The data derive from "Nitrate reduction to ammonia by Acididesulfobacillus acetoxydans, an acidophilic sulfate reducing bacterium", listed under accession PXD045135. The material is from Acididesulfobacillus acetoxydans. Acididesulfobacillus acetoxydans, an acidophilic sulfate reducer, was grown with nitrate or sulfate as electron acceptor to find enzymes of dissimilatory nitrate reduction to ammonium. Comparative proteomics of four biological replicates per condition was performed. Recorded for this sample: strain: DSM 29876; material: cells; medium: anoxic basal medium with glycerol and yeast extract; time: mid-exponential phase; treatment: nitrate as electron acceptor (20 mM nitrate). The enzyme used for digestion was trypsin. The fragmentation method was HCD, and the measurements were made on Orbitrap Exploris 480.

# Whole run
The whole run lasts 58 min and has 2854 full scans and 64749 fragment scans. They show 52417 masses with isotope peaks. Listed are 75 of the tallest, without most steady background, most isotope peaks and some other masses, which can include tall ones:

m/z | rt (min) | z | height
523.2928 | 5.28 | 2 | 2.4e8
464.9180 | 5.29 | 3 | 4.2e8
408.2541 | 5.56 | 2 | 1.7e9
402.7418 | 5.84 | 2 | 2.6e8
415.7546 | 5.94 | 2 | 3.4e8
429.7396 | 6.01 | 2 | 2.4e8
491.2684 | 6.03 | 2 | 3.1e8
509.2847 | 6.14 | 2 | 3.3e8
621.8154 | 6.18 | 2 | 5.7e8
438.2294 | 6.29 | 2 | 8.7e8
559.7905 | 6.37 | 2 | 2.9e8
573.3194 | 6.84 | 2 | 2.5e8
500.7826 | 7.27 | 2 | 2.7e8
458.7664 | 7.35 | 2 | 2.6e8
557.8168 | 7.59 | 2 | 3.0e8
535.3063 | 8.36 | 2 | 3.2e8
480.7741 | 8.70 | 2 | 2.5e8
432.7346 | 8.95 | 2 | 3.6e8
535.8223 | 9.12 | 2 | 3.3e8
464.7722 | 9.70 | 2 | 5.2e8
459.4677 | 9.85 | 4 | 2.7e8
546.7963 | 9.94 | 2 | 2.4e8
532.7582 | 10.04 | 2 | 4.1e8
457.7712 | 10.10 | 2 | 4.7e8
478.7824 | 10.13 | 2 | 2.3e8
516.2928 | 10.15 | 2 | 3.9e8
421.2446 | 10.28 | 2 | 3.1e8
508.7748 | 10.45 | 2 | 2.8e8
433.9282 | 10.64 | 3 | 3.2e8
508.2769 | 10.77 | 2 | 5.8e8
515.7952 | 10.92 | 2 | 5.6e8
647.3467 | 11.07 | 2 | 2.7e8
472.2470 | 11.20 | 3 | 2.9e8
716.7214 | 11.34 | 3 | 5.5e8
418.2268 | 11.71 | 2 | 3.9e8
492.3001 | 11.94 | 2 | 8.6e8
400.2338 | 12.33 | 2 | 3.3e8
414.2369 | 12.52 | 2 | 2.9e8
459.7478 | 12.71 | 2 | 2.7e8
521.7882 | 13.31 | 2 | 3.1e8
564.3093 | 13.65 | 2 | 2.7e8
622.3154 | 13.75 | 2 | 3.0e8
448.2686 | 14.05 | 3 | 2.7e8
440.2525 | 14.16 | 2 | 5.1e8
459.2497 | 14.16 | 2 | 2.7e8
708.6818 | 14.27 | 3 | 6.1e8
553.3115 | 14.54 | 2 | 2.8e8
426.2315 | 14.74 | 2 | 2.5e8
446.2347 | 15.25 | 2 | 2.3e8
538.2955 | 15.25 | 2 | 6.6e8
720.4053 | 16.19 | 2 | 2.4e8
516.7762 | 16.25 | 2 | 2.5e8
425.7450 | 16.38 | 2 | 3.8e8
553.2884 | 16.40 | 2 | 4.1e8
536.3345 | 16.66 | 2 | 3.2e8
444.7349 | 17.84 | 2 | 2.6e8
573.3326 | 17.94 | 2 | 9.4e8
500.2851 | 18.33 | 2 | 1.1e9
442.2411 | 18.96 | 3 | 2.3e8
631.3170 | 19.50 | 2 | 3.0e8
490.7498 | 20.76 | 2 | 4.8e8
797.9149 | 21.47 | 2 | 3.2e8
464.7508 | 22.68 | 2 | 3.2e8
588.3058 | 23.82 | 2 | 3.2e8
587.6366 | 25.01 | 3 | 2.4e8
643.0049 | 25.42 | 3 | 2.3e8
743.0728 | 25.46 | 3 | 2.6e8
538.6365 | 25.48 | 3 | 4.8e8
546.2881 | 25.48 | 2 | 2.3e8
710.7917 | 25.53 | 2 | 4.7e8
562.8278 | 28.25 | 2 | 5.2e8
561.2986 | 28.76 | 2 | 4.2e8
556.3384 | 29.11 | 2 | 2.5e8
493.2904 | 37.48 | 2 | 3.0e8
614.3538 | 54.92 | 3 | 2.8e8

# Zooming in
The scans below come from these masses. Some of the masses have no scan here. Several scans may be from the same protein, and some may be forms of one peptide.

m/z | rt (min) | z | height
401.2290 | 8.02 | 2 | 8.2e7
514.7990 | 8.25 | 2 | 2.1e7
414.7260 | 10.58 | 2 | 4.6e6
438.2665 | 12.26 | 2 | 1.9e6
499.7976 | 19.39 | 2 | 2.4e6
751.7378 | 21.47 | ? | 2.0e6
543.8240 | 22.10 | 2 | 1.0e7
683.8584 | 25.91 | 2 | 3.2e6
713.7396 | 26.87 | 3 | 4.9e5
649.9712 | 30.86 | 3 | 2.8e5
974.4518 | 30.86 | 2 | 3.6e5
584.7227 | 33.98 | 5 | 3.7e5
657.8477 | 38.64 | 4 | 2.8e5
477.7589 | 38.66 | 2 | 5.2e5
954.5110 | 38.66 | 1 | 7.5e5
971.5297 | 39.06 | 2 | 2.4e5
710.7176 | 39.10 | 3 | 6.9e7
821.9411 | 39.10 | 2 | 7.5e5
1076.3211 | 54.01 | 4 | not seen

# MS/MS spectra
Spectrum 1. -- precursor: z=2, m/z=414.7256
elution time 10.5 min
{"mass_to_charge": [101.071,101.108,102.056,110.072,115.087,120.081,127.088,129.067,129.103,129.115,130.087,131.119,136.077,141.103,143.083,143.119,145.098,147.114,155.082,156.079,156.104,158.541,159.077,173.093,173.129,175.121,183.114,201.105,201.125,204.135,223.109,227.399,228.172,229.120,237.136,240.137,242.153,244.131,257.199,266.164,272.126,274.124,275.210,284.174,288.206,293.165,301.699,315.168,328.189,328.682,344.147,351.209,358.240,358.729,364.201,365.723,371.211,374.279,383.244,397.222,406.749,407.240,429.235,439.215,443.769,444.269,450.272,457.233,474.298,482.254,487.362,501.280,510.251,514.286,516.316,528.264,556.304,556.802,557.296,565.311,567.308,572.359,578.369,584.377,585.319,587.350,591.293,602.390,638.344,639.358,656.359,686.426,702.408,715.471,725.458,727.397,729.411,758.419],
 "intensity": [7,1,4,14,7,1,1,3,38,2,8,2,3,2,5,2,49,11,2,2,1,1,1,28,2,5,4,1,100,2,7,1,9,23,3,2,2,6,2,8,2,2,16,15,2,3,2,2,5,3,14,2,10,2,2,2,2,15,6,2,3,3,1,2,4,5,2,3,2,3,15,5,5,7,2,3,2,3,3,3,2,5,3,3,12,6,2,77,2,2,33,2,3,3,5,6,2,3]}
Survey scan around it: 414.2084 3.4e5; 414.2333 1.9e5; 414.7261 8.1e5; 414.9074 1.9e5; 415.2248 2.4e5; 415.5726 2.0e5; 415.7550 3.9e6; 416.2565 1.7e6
Proposed peptide: TAAAMVHK
Assignment confidence: 0.99
Source protein: CO dehydrogenase/acetyl-CoA synthase delta subunit (DEACI_1301, A0A8S0Y3A1)
Peak annotations: imm K 101.108, imm H 110.072, y1-H2O 129.103, y1-NH3 130.087, a2 145.098, y1 147.114, b2-H2O 155.082, b2 173.093, b3 244.131, y2-H2O 266.164, int AAM 274.124, y2 284.174, y5²⁺ 293.165, b4 315.168, y6²⁺ 328.682, y7²⁺ 364.201, y3 383.244, int AMVH 439.215, y4 514.286, y5 585.319, y6 656.359, y7 727.397

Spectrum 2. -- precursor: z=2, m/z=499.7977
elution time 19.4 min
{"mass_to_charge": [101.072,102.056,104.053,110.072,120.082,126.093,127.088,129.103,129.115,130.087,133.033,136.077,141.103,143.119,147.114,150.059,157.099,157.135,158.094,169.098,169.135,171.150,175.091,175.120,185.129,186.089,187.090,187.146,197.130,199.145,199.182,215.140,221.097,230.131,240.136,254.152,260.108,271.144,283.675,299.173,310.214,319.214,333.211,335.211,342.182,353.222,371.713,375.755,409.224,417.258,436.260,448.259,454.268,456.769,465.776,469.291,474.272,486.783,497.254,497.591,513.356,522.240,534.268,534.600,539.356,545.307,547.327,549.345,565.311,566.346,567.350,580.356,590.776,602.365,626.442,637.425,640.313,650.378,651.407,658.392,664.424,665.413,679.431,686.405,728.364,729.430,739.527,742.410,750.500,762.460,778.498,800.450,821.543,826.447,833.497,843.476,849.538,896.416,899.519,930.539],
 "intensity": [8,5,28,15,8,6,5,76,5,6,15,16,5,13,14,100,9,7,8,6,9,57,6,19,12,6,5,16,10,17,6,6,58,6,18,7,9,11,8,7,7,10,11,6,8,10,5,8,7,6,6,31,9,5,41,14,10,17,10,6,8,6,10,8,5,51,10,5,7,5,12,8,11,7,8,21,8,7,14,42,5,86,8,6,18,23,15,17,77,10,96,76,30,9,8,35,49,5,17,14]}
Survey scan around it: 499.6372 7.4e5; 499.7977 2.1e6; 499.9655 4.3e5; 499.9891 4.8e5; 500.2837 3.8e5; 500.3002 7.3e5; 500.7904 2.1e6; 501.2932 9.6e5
Proposed peptide: VVNRPVIAM
Assignment confidence: 0.99
Source protein: CO dehydrogenase/acetyl-CoA synthase delta subunit (DEACI_1301, A0A8S0Y3A1)
Peak annotations: imm M 104.053, imm R 129.115, y1 150.059, a2 171.150, b2 199.145, y2 221.097, b5²⁺ 283.675, int PVI 310.214, b6²⁺ 333.211, b4 469.291, b5 566.346, b6 665.413, y6 686.405, a7 750.500, b7 778.498, y7 800.450, a8 821.543, b8 849.538, y8 899.519

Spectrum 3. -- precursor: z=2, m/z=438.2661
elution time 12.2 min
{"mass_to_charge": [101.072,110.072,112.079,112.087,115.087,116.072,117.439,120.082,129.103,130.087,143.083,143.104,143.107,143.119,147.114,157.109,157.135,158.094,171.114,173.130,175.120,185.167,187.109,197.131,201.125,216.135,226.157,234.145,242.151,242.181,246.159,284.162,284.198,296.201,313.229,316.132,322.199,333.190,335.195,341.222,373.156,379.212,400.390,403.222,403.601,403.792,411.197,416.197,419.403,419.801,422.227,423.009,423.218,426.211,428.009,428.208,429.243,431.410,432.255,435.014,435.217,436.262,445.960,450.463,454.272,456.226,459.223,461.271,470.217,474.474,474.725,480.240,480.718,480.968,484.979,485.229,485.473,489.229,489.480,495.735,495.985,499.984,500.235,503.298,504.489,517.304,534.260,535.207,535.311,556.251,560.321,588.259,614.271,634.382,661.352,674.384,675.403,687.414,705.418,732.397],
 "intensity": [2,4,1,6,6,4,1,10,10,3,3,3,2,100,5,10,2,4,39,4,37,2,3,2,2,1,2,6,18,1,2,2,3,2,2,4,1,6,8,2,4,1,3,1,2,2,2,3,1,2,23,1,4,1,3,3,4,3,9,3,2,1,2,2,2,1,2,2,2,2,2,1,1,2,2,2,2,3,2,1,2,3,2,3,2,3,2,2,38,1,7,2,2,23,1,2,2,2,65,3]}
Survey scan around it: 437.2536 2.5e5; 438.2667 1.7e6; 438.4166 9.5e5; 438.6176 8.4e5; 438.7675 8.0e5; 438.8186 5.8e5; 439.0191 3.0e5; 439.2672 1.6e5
Proposed peptide: GIAVISTSK
Assignment confidence: 0.99
Source protein: Small ribosomal subunit protein uS8 (rpsH, A0A8S0Y202)
Peak annotations: y1-H2O 129.103, y1-NH3 130.087, a2 143.119, y1 147.114, b2 171.114, int IS-CO 173.130, int IS 201.125, y2-H2O 216.135, y2 234.145, b3 242.151, int IAV 284.198, y3 335.195, b4 341.222, y4 422.227, y5-H2O 517.304, y5 535.311, y6 634.382, y7-H2O 687.414, y7 705.418

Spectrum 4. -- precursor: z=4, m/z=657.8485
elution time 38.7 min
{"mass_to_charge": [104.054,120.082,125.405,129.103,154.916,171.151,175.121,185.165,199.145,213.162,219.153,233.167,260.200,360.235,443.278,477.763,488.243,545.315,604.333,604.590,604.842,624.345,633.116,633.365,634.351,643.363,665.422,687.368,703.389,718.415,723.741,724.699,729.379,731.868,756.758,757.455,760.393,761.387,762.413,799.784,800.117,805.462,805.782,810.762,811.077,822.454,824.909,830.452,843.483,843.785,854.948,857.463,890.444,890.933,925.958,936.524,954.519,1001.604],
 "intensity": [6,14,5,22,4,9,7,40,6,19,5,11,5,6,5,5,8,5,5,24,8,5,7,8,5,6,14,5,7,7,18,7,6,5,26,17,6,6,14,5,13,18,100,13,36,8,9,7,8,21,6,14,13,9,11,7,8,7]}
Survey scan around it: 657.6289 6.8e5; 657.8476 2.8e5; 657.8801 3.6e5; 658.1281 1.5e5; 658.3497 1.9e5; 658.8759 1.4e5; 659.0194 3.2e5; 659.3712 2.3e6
Proposed peptide: VVNRPVIAMEVTDIVPPWNEAIK with a potassium ion in place of a proton (+37.956 Da); the site is not settled
Assignment confidence: 0.90
Source protein: CO dehydrogenase/acetyl-CoA synthase delta subunit (DEACI_1301, A0A8S0Y3A1)
Peak annotations: imm M 104.054, y1-H2O 129.103, a2 171.151, b2 199.145, y2 260.200, y8²⁺ 477.763, b11²⁺ 604.842, b6 665.422, b13²⁺ 731.868, y6 760.393, y21³⁺ 810.762, y14²⁺ 824.909, y22³⁺ 843.785, y7 857.463, y15²⁺ 890.444, y16²⁺ 925.958, y8-H2O 936.524, y8 954.519

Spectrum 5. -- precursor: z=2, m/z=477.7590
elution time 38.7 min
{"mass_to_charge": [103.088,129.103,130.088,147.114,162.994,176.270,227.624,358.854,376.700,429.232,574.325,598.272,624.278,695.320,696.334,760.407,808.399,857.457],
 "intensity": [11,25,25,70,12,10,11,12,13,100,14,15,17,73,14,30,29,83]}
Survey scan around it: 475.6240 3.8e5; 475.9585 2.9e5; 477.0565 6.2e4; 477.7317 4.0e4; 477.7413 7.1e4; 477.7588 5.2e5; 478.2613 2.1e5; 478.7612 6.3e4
Proposed peptide: PPWNEAIK
Assignment confidence: 0.99
Source protein: CO dehydrogenase/acetyl-CoA synthase delta subunit (DEACI_1301, A0A8S0Y3A1)
Peak annotations: y1-H2O 129.103, y1-NH3 130.088, y1 147.114, y7²⁺ 429.232, y5 574.325, b5 624.278, b6 695.320, y6 760.407, b7 808.399, y7 857.457

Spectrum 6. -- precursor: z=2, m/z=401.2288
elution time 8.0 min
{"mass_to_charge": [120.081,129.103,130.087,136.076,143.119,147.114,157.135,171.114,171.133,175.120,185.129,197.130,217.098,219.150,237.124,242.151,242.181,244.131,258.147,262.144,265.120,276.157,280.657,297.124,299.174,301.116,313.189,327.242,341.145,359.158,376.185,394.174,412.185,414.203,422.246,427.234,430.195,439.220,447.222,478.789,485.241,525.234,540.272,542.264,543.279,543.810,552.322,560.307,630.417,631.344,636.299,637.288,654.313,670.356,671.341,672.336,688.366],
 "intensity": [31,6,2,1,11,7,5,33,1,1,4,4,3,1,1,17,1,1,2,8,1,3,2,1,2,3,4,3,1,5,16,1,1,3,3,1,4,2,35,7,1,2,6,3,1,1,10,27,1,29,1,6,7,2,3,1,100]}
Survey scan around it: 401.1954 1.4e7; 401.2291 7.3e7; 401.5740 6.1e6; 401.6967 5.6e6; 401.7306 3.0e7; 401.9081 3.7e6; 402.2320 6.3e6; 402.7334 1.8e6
Proposed peptide: LGALANDK
Assignment confidence: 0.99
Source protein: CO dehydrogenase/acetyl-CoA synthase delta subunit (DEACI_1301, A0A8S0Y3A1)
Peak annotations: y1-H2O 129.103, y1-NH3 130.087, a2 143.119, y1 147.114, int AL-CO 157.135, b2 171.114, int AL 185.129, b3 242.151, y2-H2O 244.131, y2 262.144, y5²⁺ 280.657, int LAN 299.174, int AND 301.116, int GALA 313.189, y3-NH3 359.158, y3 376.185, int LAND 414.203, y4-NH3 430.195, y4 447.222, y5-NH3 543.279, y5 560.307, y6 631.344, y7-H2O 670.356, y7-NH3 671.341, y7 688.366

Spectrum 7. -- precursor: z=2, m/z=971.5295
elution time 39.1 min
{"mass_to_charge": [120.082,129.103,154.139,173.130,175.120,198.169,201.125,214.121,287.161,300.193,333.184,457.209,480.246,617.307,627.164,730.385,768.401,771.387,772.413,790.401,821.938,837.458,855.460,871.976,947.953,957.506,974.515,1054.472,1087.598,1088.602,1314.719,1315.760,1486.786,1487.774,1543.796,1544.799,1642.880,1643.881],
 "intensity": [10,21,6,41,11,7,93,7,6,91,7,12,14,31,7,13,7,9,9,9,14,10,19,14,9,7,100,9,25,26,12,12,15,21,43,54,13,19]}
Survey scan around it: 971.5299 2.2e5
Proposed peptide: TVVVGGDNLLPFLHFEGK
Assignment confidence: 0.99
Source protein: CO dehydrogenase/acetyl-CoA synthase delta subunit (DEACI_1301, A0A8S0Y3A1)
Peak annotations: imm F 120.082, y1-H2O 129.103, a2 173.130, b2 201.125, int VGG 214.121, b3 300.193, y4 480.246, y5 617.307, y6 730.385, int PFLHFE 771.387, y15²⁺ 821.938, b9-H2O 837.458, b9 855.460, y8 974.515, y9 1087.598, y9 iso1 1088.602, y11 1314.719, y13 1486.786, y14 1543.796, y14 iso1 1544.799, y15 1642.880, y15 iso1 1643.881

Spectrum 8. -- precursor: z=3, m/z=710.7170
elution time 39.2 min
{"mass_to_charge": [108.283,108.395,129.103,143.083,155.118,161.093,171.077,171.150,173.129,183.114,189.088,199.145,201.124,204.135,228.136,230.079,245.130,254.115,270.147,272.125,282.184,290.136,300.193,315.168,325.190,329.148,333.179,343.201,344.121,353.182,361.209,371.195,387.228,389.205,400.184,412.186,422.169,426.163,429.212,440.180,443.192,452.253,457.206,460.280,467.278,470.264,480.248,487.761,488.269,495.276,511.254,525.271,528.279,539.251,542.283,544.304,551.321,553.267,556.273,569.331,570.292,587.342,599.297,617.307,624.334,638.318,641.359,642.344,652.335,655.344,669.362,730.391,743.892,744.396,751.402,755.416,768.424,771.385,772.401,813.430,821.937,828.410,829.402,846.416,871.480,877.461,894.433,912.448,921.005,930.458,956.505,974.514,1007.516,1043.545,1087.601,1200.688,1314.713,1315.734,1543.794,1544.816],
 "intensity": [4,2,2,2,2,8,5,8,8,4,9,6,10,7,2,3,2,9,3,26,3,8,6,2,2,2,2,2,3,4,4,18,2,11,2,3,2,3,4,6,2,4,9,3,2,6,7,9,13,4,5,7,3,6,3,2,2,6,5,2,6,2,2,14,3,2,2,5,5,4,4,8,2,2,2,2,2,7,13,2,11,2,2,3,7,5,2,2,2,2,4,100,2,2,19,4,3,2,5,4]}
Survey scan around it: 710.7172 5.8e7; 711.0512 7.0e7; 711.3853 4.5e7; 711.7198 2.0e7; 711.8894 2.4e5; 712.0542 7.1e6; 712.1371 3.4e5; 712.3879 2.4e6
Relative to scan 7, the neutral mass is about 188.08 Da heavier. Shared peaks include scan 7's y4, y5, y6, y8, y9, y14 and y15²⁺. Shifted by that mass: that scan's b2 to 389.205 (b4 here), b3 to 488.269 (b5 here), b9 to 1043.545 (b11 here).
Proposed peptide: TSTVVVGGDNLLPFLHFEGK
Assignment confidence: 0.99
Source protein: CO dehydrogenase/acetyl-CoA synthase delta subunit (DEACI_1301, A0A8S0Y3A1)
Peak annotations: y1-H2O 129.103, a2 161.093, b2-H2O 171.077, int VV-CO 171.150, int TV-CO 173.129, int TV-H2O 183.114, b2 189.088, int VV 199.145, int TV 201.124, y2 204.135, int NL 228.136, int DN 230.079, int PF 245.130, b3-H2O 272.125, int TVV-H2O 282.184, b3 290.136, int TVV 300.193, y3-H2O 315.168, int VGGD 329.148, y3 333.179, int GGDN 344.121, a4 361.209, b4-H2O 371.195, int STVV 387.228, b4 389.205, int GDNL 400.184, a5 460.280, b5-H2O 470.264, y4 480.248, y8²⁺ 487.761, b5 488.269, int PFLH 495.276, y9²⁺ 544.304, b6-H2O 569.331, b6 587.342, y5-H2O 599.297, y5 617.307, int PFLHF 642.344, y6 730.391, y13²⁺ 743.892, y13²⁺ iso1 744.396, int PFLHFE 771.385, y14²⁺ 772.401, y15-NH3²⁺ 813.430, y15²⁺ 821.937, y7 877.461, b10-H2O 912.448, y17²⁺ 921.005, b10 930.458, y8-H2O 956.505, y8 974.514, b11 1043.545, y9 1087.601, y10 1200.688, y14 1543.794

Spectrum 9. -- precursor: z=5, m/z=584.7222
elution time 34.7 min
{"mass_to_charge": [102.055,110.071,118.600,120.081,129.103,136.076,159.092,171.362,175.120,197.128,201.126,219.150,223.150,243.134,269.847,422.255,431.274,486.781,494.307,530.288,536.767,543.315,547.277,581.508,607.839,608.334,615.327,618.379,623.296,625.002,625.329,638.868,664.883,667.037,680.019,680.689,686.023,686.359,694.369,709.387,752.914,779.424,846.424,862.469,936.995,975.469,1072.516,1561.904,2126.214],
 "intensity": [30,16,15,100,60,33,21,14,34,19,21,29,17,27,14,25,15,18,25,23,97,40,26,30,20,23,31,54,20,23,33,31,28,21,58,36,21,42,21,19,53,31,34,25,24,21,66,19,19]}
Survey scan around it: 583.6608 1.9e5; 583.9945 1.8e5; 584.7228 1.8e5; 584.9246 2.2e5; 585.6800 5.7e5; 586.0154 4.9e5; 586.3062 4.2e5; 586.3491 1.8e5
Proposed peptide: not identified

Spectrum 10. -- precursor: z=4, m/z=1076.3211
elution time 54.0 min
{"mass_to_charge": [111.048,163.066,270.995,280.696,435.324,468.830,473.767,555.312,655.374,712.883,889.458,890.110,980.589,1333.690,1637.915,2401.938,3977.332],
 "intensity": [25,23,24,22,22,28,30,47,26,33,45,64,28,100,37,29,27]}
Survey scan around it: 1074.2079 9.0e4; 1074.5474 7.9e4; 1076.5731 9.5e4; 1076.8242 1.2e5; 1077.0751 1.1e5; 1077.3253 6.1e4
Proposed peptide: VVNRPVIAMEVTDIVPPWNEAIKAQFGDVLDNPAAWAQK
Assignment confidence: 0.60
Lower-ranked matches: anything else (prob. 0.40)
Source protein: CO dehydrogenase/acetyl-CoA synthase delta subunit (DEACI_1301, A0A8S0Y3A1), if the peptide is right
Peak annotations: b10²⁺ 555.312, b12²⁺ 655.374, b13²⁺ 712.883, y24³⁺ 889.458, b9 980.589, y24²⁺ 1333.690

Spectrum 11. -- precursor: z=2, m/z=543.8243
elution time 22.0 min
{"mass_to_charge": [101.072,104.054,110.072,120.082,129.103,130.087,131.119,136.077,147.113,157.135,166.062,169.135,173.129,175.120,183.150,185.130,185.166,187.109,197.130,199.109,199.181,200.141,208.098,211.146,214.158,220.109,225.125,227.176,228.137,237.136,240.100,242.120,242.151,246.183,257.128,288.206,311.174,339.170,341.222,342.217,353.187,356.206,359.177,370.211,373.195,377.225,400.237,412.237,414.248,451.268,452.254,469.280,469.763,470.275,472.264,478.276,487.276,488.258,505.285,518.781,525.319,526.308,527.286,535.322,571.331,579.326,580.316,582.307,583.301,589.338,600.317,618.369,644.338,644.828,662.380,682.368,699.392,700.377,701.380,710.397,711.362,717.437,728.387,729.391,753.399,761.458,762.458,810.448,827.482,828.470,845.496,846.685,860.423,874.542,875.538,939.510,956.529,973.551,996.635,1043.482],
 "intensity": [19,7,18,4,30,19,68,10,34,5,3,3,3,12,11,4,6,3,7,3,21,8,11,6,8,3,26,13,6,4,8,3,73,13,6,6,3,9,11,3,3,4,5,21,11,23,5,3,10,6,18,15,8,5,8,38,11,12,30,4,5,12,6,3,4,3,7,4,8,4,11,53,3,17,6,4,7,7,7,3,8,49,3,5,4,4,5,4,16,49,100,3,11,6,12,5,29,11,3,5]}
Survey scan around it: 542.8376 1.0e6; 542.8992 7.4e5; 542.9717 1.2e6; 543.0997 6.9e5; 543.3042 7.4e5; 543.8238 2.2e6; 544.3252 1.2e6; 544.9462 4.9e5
Proposed peptide: LQQVLQMVK
Assignment confidence: 0.99
Source protein: FlxA-like protein (DEACI_2792, A0A8S0Y4X2)
Peak annotations: imm Q 101.072, imm M 104.054, y1-H2O 129.103, y1-NH3 130.087, y1 147.113, int QV-CO 200.141, a2 214.158, b2-NH3 225.125, int QV 228.137, b2 242.151, y2 246.183, int QQ 257.128, int QVL 341.222, a3 342.217, b3-NH3 353.187, int QMV 359.177, b3 370.211, int LQM 373.195, y3 377.225, b4-H2O 451.268, b4-NH3 452.254, b4 469.280, int VLQM 472.264, y4-H2O 487.276, y4-NH3 488.258, y4 505.285, y5 618.369, y6 717.437, y7-NH3 828.470, y7 845.496, y8-NH3 956.529, y8 973.551

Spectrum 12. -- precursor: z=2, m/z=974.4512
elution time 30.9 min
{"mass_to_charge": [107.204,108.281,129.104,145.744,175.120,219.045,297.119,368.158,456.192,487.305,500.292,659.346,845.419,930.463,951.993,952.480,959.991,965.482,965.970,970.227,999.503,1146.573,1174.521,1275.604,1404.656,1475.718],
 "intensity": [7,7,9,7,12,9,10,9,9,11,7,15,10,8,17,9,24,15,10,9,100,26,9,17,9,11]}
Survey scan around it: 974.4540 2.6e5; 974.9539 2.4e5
Proposed peptide: EANASAEEFPGWGDLAQR
Assignment confidence: 0.99
Source protein: CO dehydrogenase/acetyl-CoA synthase delta subunit (DEACI_1301, A0A8S0Y3A1)
Peak annotations: y1 175.120, b3-H2O 297.119, b4-H2O 368.158, y4 487.305, y6 659.346, y7 845.419, y9 999.503, y10 1146.573, y11 1275.604, y12 1404.656, y13 1475.718

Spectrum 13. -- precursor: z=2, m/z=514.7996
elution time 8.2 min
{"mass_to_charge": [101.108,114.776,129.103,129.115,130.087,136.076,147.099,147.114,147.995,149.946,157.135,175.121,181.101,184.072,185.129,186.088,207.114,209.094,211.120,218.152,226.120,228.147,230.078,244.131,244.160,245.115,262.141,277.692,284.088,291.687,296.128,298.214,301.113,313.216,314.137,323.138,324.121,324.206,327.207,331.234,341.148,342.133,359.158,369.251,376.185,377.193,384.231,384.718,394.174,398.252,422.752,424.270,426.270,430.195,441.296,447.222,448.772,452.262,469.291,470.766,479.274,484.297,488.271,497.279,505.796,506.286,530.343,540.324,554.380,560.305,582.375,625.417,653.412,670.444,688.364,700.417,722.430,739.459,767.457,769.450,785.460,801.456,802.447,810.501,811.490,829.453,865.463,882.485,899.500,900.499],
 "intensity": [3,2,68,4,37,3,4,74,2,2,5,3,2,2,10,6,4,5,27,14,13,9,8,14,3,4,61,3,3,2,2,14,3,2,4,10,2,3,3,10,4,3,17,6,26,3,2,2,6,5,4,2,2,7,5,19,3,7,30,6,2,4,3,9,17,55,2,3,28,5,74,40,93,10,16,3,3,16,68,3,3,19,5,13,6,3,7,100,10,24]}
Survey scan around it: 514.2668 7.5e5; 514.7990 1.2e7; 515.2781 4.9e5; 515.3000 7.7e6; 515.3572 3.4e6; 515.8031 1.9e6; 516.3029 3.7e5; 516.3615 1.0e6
Against scan 6, this peptide measures about 227.14 Da heavier. The peaks in common include scan 6's y1, y2, y3, y4, y5 and y7. Moved by the same mass: that scan's b2 to 398.252 (b4 here), b3 to 469.291 (b5 here).
Proposed peptide: ARLGALANDK
Assignment confidence: 0.99
Source protein: CO dehydrogenase/acetyl-CoA synthase delta subunit (DEACI_1301, A0A8S0Y3A1)
Peak annotations: imm K 101.108, y1-H2O 129.103, imm R 129.115, y1-NH3 130.087, y1 147.114, int AL-CO 157.135, int AL 185.129, int AN 186.088, b2-NH3 211.120, b2 228.147, int ND 230.078, y2-H2O 244.131, y2-NH3 245.115, y2 262.141, int AND 301.113, b3-NH3 324.206, b7²⁺ 327.207, y3-NH3 359.158, y3 376.185, b8²⁺ 384.231, b4 398.252, y4-NH3 430.195, a5 441.296, y4 447.222, b5-NH3 452.262, b5 469.291, y9-NH3²⁺ 470.766, parent-H2O²⁺ 505.796, parent-NH3²⁺ 506.286, a6 554.380, y5 560.305, b6 582.375, a7 625.417, b7 653.412, y7 688.364, a8 739.459, b8 767.457, y8 801.456, b9-NH3 865.463, b9 882.485

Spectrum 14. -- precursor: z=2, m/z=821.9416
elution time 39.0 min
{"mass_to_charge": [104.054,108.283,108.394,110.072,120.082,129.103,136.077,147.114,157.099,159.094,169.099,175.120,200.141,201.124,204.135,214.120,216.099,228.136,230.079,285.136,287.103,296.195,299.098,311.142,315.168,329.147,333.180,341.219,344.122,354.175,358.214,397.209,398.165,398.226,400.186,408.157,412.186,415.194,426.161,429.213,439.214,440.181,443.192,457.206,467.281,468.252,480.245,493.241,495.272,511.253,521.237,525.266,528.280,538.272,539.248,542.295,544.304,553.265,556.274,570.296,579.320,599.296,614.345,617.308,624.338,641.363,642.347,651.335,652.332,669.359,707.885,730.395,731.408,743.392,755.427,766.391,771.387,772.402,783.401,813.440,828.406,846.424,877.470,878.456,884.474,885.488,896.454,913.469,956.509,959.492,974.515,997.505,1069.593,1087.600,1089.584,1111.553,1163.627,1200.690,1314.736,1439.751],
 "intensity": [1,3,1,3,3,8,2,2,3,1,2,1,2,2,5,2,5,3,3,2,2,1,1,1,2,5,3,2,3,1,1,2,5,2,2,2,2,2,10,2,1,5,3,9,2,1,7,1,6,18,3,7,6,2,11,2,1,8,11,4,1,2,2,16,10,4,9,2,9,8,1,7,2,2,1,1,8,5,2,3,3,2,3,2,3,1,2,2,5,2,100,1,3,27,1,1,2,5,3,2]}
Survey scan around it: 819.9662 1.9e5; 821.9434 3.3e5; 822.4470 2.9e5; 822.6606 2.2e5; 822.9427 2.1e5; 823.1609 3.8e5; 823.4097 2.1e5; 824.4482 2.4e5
Compared with scan 7, this peptide measures about 299.18 Da lighter. Recurring here: scan 7's y4, y5, y6, y8, y9 and y11. Moved by the same mass: scan 7's b9 to 556.274 (b6 here).
Proposed peptide: VGGDNLLPFLHFEGK
Assignment confidence: 0.99
Source protein: CO dehydrogenase/acetyl-CoA synthase delta subunit (DEACI_1301, A0A8S0Y3A1)
Peak annotations: imm H 110.072, imm F 120.082, a2 129.103, y1 147.114, b2 157.099, int NL-CO 200.141, y2 204.135, b3 214.120, int NL 228.136, int DN 230.079, int HF 285.136, int GDN 287.103, b4-H2O 311.142, y3-H2O 315.168, b4 329.147, y3 333.180, int NLL 341.219, int GGDN 344.122, int LPF 358.214, int GDNL 400.186, a5 415.194, b5-NH3 426.161, b5 443.192, y4 480.245, int PFLH 495.272, a6 528.280, b6-H2O 538.272, b6-NH3 539.248, y9²⁺ 544.304, b6 556.274, y5-H2O 599.296, y5 617.308, a7 641.363, int PFLHF 642.347, b7-NH3 652.332, b7 669.359, y6 730.395, int PFLHFE 771.387, y14²⁺ 772.402, y7 877.470, a9 885.488, b9-NH3 896.454, b9 913.469, y8-H2O 956.509, y8 974.515, y9-H2O 1069.593, y9 1087.600, b11 1163.627, y10 1200.690, y11 1314.736, b13 1439.751

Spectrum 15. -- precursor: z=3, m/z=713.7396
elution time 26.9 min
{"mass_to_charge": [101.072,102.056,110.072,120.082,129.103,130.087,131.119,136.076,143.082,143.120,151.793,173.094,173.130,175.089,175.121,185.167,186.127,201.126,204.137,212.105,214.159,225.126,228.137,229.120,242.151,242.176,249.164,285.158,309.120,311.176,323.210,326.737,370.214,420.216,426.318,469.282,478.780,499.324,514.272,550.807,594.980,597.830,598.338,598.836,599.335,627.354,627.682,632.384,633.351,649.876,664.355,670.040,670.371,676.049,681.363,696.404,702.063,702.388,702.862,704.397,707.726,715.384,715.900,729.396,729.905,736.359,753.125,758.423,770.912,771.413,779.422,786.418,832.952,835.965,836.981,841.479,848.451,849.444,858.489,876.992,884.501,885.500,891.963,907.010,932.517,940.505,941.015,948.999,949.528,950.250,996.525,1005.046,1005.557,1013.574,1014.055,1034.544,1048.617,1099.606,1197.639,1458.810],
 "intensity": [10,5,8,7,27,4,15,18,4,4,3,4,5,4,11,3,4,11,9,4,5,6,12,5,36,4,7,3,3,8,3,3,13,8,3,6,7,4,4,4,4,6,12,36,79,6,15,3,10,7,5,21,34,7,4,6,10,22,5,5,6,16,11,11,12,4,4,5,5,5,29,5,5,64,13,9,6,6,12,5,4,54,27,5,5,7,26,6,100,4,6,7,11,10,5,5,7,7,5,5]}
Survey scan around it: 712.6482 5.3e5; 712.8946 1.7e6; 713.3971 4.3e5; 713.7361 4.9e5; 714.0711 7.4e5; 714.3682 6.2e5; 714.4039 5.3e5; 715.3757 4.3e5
Compared with scan 11, this peptide measures about 1052.56 Da heavier. Recurring here: scan 11's b2, b3 and b4.
Proposed peptide: LQQVLQMVKDRIQQQQR
Assignment confidence: 0.99
Source protein: FlxA-like protein (DEACI_2792, A0A8S0Y4X2)
Peak annotations: imm Q 101.072, y1 175.121, a2 214.159, b2-NH3 225.126, b2 242.151, b3 370.214, b4 469.282, y7²⁺ 478.780, y15³⁺ 633.351, y10²⁺ 649.876, b11²⁺ 670.371, parent-H2O³⁺ 707.726, y11²⁺ 715.384, y12-NH3²⁺ 770.912, y12-NH3²⁺ iso1 771.413, y12²⁺ 779.422, y13²⁺ 835.965, b7 841.479, y14-NH3²⁺ 876.992, y14²⁺ 885.500, y15-H2O²⁺ 940.505, y15-NH3²⁺ 941.015, y15²⁺ 949.528, y16-NH3²⁺ 1005.046, y16-NH3²⁺ iso1 1005.557, y16²⁺ 1013.574

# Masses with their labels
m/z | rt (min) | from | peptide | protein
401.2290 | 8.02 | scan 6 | LGALANDK | CO dehydrogenase/acetyl-CoA synthase delta subunit (A0A8S0Y3A1)
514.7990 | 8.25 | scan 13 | ARLGALANDK | CO dehydrogenase/acetyl-CoA synthase delta subunit (A0A8S0Y3A1)
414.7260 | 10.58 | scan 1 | TAAAMVHK | CO dehydrogenase/acetyl-CoA synthase delta subunit (A0A8S0Y3A1)
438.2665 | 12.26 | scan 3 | GIAVISTSK | rpsH
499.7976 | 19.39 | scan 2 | VVNRPVIAM | CO dehydrogenase/acetyl-CoA synthase delta subunit (A0A8S0Y3A1)
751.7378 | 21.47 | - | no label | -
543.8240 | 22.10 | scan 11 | LQQVLQMVK | FlxA-like protein (A0A8S0Y4X2)
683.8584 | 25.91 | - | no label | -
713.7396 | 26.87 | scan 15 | LQQVLQMVKDRIQQQQR | FlxA-like protein (A0A8S0Y4X2)
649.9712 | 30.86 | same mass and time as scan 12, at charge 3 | EANASAEEFPGWGDLAQR | CO dehydrogenase/acetyl-CoA synthase delta subunit (A0A8S0Y3A1)
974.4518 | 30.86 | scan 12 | EANASAEEFPGWGDLAQR | CO dehydrogenase/acetyl-CoA synthase delta subunit (A0A8S0Y3A1)
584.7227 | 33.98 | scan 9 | no label | -
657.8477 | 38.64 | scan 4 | VVNRPVIAMEVTDIVPPWNEAIK plus a potassium ion in place of a proton (+37.956 Da), site not determined | CO dehydrogenase/acetyl-CoA synthase delta subunit (A0A8S0Y3A1)
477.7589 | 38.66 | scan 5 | PPWNEAIK | CO dehydrogenase/acetyl-CoA synthase delta subunit (A0A8S0Y3A1)
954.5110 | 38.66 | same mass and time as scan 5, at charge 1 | PPWNEAIK | CO dehydrogenase/acetyl-CoA synthase delta subunit (A0A8S0Y3A1)
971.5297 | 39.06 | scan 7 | TVVVGGDNLLPFLHFEGK | CO dehydrogenase/acetyl-CoA synthase delta subunit (A0A8S0Y3A1)
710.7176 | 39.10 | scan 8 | TSTVVVGGDNLLPFLHFEGK | CO dehydrogenase/acetyl-CoA synthase delta subunit (A0A8S0Y3A1)
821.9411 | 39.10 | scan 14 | VGGDNLLPFLHFEGK | CO dehydrogenase/acetyl-CoA synthase delta subunit (A0A8S0Y3A1)
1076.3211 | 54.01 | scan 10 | VVNRPVIAMEVTDIVPPWNEAIKAQFGDVLDNPAAWAQK (uncertain) | CO dehydrogenase/acetyl-CoA synthase delta subunit (A0A8S0Y3A1), if the peptide is right

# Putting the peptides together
- Scans 1, 2, 4, 5, 6, 7, 8, 12, 13 and 14: 10 peptides of CO dehydrogenase/acetyl-CoA synthase delta subunit (DEACI_1301, A0A8S0Y3A1). These scans cover residues 30-72, 173-180, 234-243 and 262-279 of its 324 residues. Scan 10 may belong here too.
- Scans 11 and 15: 2 peptides of FlxA-like protein (DEACI_2792, A0A8S0Y4X2). These scans cover residues 64-80 of its 114 residues.